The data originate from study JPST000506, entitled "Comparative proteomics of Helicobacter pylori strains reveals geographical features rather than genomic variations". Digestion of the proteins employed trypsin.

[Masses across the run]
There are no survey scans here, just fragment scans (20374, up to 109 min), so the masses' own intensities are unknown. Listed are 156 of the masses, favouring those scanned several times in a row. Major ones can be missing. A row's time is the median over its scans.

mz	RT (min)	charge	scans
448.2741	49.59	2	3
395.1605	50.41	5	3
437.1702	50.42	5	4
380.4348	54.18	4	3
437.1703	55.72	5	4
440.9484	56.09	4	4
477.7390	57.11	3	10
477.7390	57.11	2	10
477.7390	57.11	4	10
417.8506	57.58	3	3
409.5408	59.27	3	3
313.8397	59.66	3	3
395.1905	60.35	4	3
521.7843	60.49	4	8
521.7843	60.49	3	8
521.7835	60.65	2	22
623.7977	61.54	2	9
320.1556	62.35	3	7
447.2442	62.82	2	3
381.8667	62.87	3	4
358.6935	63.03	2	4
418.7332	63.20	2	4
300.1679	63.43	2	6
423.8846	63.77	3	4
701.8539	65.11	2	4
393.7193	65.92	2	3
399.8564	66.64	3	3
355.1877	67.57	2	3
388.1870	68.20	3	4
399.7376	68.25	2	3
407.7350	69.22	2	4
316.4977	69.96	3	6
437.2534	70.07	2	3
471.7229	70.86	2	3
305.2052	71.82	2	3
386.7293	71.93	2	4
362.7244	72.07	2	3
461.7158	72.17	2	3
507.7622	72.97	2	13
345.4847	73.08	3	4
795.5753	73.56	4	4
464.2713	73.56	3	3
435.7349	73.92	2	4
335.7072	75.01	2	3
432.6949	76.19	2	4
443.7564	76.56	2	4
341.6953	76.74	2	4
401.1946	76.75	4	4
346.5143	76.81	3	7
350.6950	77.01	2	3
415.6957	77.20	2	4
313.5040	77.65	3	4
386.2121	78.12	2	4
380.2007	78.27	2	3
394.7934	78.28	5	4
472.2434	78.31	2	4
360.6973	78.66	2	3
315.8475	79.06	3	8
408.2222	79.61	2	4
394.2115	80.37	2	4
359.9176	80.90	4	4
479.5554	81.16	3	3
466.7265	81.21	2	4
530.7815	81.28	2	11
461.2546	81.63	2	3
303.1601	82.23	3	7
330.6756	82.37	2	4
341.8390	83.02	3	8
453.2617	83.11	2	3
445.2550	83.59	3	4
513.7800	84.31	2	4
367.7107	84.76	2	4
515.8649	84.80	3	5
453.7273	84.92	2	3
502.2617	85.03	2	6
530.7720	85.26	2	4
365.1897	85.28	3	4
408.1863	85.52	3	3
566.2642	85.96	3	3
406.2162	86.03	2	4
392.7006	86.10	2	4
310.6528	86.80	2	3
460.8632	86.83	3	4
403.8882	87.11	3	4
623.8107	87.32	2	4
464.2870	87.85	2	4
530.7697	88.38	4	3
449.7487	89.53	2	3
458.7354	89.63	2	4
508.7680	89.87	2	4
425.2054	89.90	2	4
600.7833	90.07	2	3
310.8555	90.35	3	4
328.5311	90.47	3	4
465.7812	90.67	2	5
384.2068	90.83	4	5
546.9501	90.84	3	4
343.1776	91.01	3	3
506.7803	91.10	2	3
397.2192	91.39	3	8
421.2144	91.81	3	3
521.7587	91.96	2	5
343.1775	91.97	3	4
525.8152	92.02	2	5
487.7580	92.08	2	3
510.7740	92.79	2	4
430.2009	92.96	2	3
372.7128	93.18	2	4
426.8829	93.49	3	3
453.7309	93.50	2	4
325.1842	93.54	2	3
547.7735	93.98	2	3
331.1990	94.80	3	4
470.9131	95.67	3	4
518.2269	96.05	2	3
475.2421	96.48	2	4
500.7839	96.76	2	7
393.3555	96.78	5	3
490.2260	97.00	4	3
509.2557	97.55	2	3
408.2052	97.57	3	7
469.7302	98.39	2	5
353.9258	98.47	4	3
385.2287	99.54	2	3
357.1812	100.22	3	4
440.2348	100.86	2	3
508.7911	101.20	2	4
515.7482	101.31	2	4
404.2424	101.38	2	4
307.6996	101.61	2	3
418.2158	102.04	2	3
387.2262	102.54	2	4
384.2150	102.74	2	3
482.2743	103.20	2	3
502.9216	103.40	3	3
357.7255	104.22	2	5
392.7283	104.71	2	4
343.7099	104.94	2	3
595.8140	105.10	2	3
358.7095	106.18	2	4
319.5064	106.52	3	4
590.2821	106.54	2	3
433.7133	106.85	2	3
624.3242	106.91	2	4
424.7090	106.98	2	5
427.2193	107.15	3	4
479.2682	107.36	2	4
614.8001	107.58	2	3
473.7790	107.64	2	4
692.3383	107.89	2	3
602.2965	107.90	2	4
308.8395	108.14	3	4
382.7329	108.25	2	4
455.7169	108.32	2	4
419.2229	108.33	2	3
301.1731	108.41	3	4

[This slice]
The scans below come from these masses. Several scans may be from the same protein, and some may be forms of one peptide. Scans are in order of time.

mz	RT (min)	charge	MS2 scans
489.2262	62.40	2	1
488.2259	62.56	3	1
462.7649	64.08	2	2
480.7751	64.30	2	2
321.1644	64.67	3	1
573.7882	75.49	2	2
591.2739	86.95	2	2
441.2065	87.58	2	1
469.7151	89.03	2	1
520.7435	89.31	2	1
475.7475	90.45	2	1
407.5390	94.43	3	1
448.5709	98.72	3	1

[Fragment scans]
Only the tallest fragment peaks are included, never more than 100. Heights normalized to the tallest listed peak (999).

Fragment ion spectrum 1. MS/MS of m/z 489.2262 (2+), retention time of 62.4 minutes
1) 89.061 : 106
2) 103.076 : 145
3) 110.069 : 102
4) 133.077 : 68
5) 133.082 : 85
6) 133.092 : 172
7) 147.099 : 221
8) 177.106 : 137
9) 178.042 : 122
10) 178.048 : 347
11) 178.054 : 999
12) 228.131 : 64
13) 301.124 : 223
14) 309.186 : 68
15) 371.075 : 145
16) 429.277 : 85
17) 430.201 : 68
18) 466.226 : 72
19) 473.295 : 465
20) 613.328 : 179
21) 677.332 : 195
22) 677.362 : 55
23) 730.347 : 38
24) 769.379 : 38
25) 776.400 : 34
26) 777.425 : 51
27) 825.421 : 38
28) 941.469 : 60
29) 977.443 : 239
Explained peaks:
imm(H): 110.069
b2: 301.124
y4: 466.226
y6-CH4SO: 613.328
y6: 677.332
Top candidate: HYPNAM(ox)TK (highly likely, 90%)

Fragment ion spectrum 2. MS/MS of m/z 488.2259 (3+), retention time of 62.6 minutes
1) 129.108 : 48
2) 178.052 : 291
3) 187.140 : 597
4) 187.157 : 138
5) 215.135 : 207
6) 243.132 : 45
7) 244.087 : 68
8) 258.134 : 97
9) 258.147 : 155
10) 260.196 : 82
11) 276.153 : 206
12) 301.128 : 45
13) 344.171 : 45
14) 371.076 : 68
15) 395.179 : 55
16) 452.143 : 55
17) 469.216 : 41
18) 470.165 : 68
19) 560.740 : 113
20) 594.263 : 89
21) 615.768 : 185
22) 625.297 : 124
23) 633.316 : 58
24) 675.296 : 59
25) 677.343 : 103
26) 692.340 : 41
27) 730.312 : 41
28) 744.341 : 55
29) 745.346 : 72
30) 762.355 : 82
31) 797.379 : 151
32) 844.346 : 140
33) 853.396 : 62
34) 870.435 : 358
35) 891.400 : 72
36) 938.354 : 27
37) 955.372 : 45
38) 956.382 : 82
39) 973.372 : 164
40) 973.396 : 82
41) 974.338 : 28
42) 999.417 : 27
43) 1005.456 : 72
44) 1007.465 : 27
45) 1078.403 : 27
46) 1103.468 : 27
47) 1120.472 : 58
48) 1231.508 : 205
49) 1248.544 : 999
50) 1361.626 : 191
Explained peaks:
a2: 187.140
b2: 215.135
internal-LE: 243.132
y2-H2O: 258.147
y2: 276.153
b10(2+): 594.263
y10-H2O(2+): 615.768
y5: 633.316
y6-H2O: 744.341
y6-NH3: 745.346
y6: 762.355
y7: 891.400
y8: 1005.456
y10-NH3: 1231.508
y10: 1248.544
y11: 1361.626
Top candidate: TLENNEENKDEK (almost certain, 99%)

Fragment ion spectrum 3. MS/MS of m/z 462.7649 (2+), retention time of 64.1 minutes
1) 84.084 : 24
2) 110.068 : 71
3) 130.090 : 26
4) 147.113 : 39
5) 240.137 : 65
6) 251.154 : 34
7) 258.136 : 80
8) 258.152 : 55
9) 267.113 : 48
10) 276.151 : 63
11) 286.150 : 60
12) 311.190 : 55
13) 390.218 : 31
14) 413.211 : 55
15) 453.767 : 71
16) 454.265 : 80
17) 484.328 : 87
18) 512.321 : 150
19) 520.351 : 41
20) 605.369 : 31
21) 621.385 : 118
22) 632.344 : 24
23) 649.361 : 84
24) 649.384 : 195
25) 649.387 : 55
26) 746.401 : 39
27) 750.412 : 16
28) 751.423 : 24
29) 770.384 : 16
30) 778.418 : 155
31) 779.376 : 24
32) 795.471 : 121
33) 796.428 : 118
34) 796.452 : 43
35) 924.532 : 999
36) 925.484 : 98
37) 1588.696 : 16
Explained peaks:
y1: 147.113
a2: 258.152
y2: 276.151
b2: 286.150
y5-H2O(2+): 311.190
y3: 413.211
parent-H2O(2+): 453.767
parent-H2O(2+) isotope: 454.265
b4: 512.321
a5: 621.385
b5-NH3: 632.344
b5: 649.384
b6: 778.418
y6: 795.471
Top candidate: ERLIHEK (highly likely, 95%)

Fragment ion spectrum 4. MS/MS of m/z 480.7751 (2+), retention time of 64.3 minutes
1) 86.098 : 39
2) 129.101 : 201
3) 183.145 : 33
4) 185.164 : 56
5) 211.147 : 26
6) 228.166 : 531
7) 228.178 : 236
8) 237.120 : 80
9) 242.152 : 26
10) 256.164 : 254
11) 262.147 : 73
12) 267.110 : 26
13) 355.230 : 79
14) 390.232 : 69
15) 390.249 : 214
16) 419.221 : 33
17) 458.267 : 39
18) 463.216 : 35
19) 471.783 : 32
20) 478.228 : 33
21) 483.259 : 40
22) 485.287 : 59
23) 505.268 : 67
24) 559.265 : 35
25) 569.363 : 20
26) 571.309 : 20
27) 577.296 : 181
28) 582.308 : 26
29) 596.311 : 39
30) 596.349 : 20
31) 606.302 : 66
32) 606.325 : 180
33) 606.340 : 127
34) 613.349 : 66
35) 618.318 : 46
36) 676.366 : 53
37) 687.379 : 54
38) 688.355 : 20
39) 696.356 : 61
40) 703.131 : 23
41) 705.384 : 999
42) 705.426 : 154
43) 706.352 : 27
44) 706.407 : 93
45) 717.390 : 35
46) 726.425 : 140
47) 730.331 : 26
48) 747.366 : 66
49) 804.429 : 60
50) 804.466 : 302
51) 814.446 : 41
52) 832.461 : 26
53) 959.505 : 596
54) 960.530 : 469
Explained peaks:
a1: 129.101
a2: 228.166
b2: 256.164
b3: 355.230
y3: 390.249
y4: 505.268
b5: 571.309
y5: 606.325
y6-H2O: 687.379
y6-NH3: 688.355
y6: 705.384
y7: 804.466
b7: 814.446
Top candidate: (cam)-VVVTDSRK (more likely than not, 75%)

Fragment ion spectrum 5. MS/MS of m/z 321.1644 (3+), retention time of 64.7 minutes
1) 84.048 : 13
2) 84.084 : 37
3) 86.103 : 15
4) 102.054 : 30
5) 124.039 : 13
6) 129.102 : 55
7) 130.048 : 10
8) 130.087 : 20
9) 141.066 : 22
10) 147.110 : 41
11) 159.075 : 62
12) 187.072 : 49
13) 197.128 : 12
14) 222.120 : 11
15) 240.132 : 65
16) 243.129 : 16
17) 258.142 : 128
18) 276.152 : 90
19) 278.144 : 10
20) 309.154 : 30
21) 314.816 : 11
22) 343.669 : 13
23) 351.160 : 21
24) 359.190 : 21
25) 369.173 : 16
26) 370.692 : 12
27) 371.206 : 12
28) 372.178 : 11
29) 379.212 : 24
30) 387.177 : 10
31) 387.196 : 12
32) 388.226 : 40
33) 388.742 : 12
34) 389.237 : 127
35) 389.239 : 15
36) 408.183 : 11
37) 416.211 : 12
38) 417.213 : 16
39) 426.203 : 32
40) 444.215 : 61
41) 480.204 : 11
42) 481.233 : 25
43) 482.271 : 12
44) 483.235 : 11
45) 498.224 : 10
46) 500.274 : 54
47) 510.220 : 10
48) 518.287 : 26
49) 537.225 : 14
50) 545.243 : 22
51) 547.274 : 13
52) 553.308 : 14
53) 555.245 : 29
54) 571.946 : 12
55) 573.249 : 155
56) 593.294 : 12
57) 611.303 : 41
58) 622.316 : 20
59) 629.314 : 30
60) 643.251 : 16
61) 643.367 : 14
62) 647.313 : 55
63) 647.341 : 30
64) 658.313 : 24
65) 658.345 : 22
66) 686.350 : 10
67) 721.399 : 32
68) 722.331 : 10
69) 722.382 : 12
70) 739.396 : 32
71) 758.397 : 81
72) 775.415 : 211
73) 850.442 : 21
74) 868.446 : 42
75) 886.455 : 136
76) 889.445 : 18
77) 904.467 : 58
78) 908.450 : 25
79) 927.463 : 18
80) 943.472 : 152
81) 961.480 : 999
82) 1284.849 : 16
Explained peaks:
imm(E): 102.054
y1-H2O: 129.102
y1-NH3: 130.087
y1: 147.110
a2: 159.075
b2: 187.072
y2-H2O: 258.142
y2: 276.152
b6(2+): 343.669
y6-H2O(2+): 379.212
y3: 389.239
a4: 416.211
b4-H2O: 426.203
b4: 444.215
y4-H2O: 500.274
y4: 518.287
b5-H2O: 555.245
b5: 573.249
y5-H2O: 629.314
y5: 647.313
y6-NH3: 758.397
y6: 775.415
y7-H2O: 886.455
y7: 904.467
parent: 961.480
Top candidate: GEKEELEK (almost certain, 99%)

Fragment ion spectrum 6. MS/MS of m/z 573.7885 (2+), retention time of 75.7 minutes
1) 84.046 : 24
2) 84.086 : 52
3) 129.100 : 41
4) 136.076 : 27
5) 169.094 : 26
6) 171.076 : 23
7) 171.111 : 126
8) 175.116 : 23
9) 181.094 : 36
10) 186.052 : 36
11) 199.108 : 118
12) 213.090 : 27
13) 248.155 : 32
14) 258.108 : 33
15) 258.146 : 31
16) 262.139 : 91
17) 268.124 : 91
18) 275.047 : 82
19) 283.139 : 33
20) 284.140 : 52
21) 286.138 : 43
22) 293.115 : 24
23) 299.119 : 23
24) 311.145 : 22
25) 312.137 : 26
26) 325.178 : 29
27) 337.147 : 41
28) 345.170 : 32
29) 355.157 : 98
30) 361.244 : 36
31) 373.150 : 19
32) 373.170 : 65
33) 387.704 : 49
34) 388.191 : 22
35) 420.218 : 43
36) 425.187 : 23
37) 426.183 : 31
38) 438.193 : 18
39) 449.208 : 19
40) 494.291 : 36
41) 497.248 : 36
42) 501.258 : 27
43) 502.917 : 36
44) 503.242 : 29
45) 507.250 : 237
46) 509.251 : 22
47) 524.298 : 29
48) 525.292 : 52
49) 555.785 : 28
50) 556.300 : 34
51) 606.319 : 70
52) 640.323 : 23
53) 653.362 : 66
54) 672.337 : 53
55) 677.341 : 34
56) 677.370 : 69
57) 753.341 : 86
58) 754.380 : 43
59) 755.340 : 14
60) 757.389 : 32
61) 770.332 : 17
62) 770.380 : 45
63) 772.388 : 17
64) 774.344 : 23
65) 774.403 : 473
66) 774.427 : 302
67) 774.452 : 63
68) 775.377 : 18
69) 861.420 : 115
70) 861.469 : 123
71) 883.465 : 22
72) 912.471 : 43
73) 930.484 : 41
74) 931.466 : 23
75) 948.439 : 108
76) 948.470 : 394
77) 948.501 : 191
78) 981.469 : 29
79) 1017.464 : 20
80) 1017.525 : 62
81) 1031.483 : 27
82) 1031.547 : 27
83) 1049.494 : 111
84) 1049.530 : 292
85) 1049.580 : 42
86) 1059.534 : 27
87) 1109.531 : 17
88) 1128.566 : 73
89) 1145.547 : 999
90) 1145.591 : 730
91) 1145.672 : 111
Explained peaks:
a2: 171.111
y1: 175.116
b2-H2O: 181.094
b2: 199.108
a3: 258.146
b3: 286.138
b4-H2O: 355.157
b4: 373.170
y8(2+): 387.704
y4: 420.218
y5: 507.250
y6: 606.319
b7: 640.323
y7: 677.370
y8-NH3: 757.389
y8: 774.403
y10-NH3: 931.466
y10: 948.470
y11: 1049.530
Top candidate: PTSSPAVSSGTR (almost certain, 99%)

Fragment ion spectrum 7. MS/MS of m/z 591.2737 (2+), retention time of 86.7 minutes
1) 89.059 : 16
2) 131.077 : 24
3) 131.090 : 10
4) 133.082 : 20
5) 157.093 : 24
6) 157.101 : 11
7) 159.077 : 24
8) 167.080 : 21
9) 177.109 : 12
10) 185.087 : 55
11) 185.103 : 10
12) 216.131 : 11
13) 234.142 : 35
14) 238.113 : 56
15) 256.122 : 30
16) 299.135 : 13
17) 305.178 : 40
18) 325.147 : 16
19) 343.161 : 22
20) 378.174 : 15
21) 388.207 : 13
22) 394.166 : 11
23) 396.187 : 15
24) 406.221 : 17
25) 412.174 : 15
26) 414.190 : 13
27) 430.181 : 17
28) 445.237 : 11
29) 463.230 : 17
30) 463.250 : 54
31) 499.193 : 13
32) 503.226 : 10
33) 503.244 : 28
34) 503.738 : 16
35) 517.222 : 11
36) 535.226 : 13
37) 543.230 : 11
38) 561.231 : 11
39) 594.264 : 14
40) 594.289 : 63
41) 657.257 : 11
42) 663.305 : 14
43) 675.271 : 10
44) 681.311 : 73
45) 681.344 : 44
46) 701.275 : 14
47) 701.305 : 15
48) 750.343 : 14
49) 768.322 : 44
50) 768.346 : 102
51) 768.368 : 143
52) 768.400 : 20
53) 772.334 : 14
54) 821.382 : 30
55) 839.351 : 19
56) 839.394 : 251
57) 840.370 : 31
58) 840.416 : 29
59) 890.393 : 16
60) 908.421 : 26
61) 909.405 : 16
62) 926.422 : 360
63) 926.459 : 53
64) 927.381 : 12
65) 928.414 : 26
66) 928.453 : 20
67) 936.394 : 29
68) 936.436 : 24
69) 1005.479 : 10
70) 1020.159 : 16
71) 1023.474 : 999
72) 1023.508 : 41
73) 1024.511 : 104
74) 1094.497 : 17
Explained peaks:
b2: 159.077
y2-H2O: 216.131
y2: 234.142
y3: 305.178
b4-H2O: 325.147
b4: 343.161
b5-H2O: 396.187
b5: 414.190
y5-H2O: 445.237
y5: 463.250
y11-H2O(2+): 503.244
y11-NH3(2+): 503.738
internal-PSASSM: 561.231
y6: 594.289
y7-H2O: 663.305
y7: 681.311
b8-H2O: 701.305
y8-H2O: 750.343
y8: 768.346
y9-H2O: 821.382
y9: 839.394
y10-H2O: 908.421
y10-NH3: 909.405
y10: 926.422
y11-H2O: 1005.479
y11: 1023.474
y12: 1094.497
Top candidate: SAPSASSMGTASK (almost certain, 99%)

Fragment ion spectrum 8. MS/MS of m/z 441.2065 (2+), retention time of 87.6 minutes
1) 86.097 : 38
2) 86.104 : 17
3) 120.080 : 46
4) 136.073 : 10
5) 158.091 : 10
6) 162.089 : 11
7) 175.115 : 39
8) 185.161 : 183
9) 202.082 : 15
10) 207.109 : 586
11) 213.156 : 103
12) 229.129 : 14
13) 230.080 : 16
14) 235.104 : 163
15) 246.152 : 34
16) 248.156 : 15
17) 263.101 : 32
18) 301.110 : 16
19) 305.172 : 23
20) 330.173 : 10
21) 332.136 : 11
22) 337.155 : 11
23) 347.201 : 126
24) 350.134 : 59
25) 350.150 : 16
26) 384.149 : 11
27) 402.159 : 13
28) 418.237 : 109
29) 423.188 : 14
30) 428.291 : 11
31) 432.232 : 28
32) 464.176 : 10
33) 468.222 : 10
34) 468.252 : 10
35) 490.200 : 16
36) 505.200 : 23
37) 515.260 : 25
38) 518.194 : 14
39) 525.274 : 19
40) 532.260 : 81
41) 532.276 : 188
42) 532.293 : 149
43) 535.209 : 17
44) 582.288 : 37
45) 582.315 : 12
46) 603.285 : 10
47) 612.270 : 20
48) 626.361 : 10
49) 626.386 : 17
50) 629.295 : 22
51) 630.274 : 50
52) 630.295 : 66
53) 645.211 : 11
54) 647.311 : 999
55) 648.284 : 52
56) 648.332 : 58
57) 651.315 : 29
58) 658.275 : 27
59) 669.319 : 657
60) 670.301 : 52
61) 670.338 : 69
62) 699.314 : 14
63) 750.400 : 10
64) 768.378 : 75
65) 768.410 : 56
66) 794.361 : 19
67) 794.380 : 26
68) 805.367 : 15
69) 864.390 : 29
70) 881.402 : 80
Explained peaks:
imm(F): 120.080
y1-NH3: 158.091
y1: 175.115
a2: 207.109
y2-NH3: 229.129
b2: 235.104
y2: 246.152
internal-FD: 263.101
internal-DNA: 301.110
y3-NH3: 330.173
y3: 347.201
b3: 350.134
internal-DNAT: 402.159
y4: 418.237
b4: 464.176
y5-NH3: 515.260
b5-NH3: 518.194
y5: 532.276
b5: 535.209
y6-H2O: 629.295
y6-NH3: 630.295
y6: 647.311
y7: 794.380
parent: 881.402
Top candidate: SFDNATAR (almost certain, 99%)

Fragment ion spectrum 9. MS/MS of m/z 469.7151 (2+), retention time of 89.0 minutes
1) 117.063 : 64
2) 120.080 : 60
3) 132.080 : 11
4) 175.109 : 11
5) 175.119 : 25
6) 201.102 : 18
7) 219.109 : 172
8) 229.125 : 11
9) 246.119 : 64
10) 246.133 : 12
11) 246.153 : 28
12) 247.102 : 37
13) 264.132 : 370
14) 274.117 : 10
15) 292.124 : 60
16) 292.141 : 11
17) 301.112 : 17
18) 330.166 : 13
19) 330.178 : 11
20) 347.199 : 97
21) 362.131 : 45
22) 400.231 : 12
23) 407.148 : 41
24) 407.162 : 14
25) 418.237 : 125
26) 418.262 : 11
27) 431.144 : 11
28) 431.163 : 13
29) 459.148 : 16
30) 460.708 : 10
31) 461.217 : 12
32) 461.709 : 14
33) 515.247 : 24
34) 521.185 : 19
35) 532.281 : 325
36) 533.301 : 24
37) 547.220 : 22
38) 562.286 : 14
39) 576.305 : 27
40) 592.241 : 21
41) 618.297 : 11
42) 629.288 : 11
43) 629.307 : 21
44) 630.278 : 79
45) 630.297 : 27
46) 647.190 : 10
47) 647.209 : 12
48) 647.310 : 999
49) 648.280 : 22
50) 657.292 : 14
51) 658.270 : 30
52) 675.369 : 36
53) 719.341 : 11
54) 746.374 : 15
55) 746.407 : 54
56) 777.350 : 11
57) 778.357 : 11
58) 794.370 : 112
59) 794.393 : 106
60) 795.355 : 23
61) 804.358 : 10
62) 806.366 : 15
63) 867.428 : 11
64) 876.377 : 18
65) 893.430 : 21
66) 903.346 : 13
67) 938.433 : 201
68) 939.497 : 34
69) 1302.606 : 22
Relative to scan 8, this peptide measures about 57.02 Da heavier. Recurring here: that scan's y1, y2, y3, y4, y5, y6 and y7. Moved by the same mass: scan 8's b2 to 292.124, b3 to 407.162, b4 to 521.185.
Explained peaks:
a1: 117.063
imm(F): 120.080
y1: 175.119
y2-NH3: 229.125
y2: 246.153
a2: 264.132
b2-H2O: 274.117
b2: 292.124
internal-DNA: 301.112
y3-NH3: 330.178
y3: 347.199
y4-H2O: 400.231
b3: 407.162
y4: 418.237
parent-H2O(2+): 460.708
y5-NH3: 515.247
b4: 521.185
y5: 532.281
b5: 592.241
y6-H2O: 629.307
y6-NH3: 630.278
y6: 647.310
y7-NH3: 777.350
y7-NH3 isotope: 778.357
y7: 794.370
Top candidate: (cam)-SFDNATAR (highly likely, 85%)

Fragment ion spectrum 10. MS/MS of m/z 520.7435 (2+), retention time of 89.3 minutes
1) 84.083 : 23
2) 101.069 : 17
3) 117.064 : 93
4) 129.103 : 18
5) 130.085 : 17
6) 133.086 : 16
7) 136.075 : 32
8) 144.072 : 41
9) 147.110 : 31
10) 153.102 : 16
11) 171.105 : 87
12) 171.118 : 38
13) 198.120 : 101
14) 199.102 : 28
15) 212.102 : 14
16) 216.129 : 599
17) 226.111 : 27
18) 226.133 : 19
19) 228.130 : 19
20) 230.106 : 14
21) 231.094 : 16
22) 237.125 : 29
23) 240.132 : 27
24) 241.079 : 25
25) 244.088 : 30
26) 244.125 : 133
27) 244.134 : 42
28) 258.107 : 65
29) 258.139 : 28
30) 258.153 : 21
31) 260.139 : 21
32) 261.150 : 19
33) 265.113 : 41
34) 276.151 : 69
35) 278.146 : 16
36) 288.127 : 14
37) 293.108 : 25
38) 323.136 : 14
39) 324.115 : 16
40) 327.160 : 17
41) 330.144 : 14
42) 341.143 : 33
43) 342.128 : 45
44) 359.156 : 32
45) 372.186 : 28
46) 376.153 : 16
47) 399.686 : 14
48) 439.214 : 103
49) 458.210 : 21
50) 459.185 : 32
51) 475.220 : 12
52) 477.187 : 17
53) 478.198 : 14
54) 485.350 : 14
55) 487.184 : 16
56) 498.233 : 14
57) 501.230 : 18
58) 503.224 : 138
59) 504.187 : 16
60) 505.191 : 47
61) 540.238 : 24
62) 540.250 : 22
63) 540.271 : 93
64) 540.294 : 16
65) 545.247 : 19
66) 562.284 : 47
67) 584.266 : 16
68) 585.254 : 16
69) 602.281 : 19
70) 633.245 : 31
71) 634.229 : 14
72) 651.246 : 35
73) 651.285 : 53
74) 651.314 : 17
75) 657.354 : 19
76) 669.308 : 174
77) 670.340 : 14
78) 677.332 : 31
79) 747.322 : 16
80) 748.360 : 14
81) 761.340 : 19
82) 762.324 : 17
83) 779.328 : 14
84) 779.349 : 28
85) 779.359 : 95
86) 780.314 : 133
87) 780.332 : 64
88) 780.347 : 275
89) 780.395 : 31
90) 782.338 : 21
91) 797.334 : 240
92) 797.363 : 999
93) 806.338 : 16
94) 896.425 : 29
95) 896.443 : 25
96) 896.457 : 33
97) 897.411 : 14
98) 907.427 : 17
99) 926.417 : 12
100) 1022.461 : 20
Explained peaks:
imm(Q): 101.069
a1: 117.064
y1-H2O: 129.103
y1-NH3: 130.085
imm(Y): 136.075
y1: 147.110
b2: 244.125
internal-QE: 258.107
y2: 276.151
internal-QET-H2O: 341.143
internal-QET: 359.156
b3: 372.186
y3: 439.214
b4: 501.230
y4: 540.271
b5-H2O: 584.266
b5-NH3: 585.254
b5: 602.281
y5: 669.308
b6-H2O: 747.322
y6-H2O: 779.359
y6-NH3: 780.347
y6: 797.363
y7: 896.443
Top candidate: (cam)-SVQETYEK (more likely than not, 75%)

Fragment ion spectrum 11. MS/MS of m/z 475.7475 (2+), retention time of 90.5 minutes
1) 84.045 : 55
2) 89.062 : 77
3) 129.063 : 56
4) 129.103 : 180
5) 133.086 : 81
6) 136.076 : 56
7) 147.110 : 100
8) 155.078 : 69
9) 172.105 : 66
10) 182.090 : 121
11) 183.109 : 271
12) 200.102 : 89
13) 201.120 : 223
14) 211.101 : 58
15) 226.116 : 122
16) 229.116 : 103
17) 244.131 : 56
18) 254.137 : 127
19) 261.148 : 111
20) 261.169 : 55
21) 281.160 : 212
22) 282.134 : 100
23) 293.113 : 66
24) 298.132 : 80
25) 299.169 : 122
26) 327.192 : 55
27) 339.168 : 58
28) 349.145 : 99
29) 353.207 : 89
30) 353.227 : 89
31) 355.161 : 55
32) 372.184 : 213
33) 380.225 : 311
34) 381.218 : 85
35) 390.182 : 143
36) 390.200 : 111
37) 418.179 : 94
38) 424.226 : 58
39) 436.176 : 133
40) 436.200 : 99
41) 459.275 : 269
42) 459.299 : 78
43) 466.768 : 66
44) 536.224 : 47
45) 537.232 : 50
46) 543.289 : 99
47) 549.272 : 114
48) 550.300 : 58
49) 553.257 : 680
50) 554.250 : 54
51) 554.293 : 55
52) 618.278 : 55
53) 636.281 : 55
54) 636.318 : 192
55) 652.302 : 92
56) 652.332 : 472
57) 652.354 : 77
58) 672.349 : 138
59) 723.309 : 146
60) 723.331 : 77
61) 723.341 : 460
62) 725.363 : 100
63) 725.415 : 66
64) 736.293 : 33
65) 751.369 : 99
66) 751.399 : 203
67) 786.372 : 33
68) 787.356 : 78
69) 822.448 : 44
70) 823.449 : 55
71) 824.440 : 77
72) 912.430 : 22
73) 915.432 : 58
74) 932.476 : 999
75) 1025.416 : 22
Explained peaks:
imm(E-H2O): 84.045
y1-H2O: 129.103
imm(Y): 136.076
a2: 172.105
b2-H2O: 182.090
b2: 200.102
y2-NH3: 244.131
b3-H2O: 281.160
b3: 299.169
y3-H2O: 372.184
b4-H2O: 380.225
b4-NH3: 381.218
y3: 390.200
b5-H2O: 543.289
y4: 553.257
y5: 652.332
y6: 751.399
b7-H2O: 786.372
b7-NH3: 787.356
y7: 822.448
Top candidate: QAVVYENK (almost certain, 99%)

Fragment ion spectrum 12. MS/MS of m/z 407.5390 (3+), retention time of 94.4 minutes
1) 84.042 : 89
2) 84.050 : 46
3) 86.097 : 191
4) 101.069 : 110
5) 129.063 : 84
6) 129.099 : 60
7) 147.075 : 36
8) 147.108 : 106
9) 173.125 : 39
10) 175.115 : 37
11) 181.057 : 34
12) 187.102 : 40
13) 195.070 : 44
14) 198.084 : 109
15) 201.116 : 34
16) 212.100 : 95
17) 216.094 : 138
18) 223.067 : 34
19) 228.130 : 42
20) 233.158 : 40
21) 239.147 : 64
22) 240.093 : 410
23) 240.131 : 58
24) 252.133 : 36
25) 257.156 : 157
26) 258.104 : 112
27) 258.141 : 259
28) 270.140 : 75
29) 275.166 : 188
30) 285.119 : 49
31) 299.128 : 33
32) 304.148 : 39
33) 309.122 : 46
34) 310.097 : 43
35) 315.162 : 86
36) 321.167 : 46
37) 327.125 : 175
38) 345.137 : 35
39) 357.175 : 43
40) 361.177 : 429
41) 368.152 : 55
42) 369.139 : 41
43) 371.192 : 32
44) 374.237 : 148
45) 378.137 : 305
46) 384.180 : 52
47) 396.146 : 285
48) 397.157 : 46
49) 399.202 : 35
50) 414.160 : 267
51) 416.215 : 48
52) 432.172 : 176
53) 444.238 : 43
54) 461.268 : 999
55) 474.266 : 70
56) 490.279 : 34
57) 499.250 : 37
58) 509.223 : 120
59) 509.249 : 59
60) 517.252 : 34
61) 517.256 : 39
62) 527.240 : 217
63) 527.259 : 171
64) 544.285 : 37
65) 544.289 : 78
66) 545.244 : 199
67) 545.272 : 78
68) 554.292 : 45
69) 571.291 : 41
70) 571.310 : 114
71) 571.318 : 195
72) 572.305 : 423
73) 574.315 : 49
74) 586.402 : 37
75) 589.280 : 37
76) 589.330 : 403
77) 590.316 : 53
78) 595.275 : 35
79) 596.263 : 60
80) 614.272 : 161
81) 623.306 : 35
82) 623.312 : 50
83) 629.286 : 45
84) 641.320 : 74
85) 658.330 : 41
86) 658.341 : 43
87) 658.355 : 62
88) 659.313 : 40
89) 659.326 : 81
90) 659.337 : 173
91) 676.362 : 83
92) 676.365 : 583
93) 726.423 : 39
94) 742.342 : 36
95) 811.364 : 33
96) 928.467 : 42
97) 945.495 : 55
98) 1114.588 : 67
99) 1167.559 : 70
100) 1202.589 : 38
Explained peaks:
imm(L/I): 86.097
imm(Q): 101.069
internal-QS-H2O: 198.084
internal-QS: 216.094
b2-H2O: 240.093
b2: 258.104
y2-NH3: 258.141
y2: 275.166
internal-QSV: 315.162
b3-H2O: 327.125
b3: 345.137
y3: 374.237
b4-H2O: 414.160
b4: 432.172
y4-NH3: 444.238
y4: 461.268
a5: 517.256
b5-H2O: 527.240
b5: 545.244
y5-H2O: 571.318
y5-NH3: 572.305
y5: 589.330
b6-H2O: 614.272
y6-H2O: 658.355
y6-NH3: 659.337
y6: 676.362
b7-H2O: 742.342
y9-H2O: 945.495
Top candidate: EQSSLSQSVQK (almost certain, 99%)

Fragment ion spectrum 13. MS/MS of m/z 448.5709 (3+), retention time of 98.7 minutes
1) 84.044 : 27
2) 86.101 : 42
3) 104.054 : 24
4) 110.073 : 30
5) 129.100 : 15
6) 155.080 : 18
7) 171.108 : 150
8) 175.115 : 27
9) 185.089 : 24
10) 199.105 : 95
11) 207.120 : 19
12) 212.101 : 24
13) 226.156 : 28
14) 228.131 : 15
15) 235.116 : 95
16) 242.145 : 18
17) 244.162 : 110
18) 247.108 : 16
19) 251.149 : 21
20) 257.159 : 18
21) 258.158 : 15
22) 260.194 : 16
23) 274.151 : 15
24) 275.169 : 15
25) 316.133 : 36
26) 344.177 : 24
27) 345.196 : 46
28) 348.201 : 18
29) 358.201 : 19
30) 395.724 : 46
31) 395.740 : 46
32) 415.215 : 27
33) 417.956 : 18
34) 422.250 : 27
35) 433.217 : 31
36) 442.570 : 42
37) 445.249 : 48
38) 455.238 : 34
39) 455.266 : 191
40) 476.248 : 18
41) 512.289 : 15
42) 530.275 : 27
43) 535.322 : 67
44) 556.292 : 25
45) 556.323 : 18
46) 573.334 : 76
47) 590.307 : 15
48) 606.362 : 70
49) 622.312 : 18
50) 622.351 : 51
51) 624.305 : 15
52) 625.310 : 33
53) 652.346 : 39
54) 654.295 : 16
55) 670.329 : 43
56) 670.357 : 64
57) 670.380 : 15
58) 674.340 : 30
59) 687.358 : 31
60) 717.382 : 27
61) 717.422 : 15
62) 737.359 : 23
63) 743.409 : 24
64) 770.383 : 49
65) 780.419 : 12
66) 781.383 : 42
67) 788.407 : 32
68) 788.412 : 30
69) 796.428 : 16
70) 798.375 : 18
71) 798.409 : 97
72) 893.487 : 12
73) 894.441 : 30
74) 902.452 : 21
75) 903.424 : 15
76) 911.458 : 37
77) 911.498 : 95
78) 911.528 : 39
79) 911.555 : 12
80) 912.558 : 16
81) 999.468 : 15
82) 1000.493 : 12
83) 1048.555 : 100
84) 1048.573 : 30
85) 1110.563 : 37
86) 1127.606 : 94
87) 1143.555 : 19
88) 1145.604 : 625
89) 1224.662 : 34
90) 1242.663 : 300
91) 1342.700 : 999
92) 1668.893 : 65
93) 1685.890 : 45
Explained peaks:
imm(Q-NH3): 84.044
imm(H): 110.073
b2: 199.105
internal-PN: 212.101
y2-H2O: 226.156
y4(2+): 228.131
y2: 244.162
internal-HL: 251.149
internal-PHL: 348.201
b4-H2O: 415.215
b4: 433.217
parent-H2O(3+): 442.570
y4: 455.266
b11-H2O(2+): 590.307
y6-H2O: 652.346
y6: 670.357
internal-PPHLQN: 687.358
b7-H2O: 770.383
y7-NH3: 781.383
b7: 788.407
y7: 798.409
y8-H2O: 893.487
y8: 911.498
y9: 1048.555
y10-H2O: 1127.606
y10: 1145.604
y11-H2O: 1224.662
y11: 1242.663
Top candidate: TPPHLQNTPNPK (almost certain, 99%)

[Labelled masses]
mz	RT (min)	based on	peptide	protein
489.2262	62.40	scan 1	HYPNAM(ox)TK	lepB
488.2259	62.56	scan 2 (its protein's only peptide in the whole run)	TLENNEENKDEK	Potassium transporter TrkA (A0A7K1NZ18) (rests on one peptide)
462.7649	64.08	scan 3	ERLIHEK	Lipid A biosynthesis lauroyl acyltransferase (A0ABD7CBL6)
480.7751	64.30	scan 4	(cam)-VVVTDSRK (uncertain)	rpsP, if the peptide is right
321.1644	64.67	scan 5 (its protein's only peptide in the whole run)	GEKEELEK	DUF5644 domain-containing protein (A0ABD7CCE0) (rests on one peptide)
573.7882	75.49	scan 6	PTSSPAVSSGTR	HP_0232
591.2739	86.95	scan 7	SAPSASSMGTASK	a variant or close relative of HP_0232
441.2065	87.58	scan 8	SFDNATAR	Chemotaxis protein (A0AAE5U7Q5)
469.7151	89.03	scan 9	(cam)-SFDNATAR	Chemotaxis protein (A0AAE5U7Q5)
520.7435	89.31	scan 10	(cam)-SVQETYEK (uncertain)	Chemotaxis protein (A0AAE5U7Q5), if the peptide is right
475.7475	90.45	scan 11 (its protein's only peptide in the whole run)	QAVVYENK	Uroporphyrinogen-III synthase (A0AAE7TRF2) (rests on one peptide)
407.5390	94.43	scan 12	EQSSLSQSVQK	HP_0232 (or a close relative)
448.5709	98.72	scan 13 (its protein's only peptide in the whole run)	TPPHLQNTPNPK	Campylobacter invasion antigen D C-terminal domain-containing protein (A0AAD1DDQ7) (rests on one peptide)

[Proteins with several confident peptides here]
- Scans 6, 7 and 12: 3 peptides of UPF0323 lipoprotein HP_0232 (HP_0232, O25018) or of its close relatives.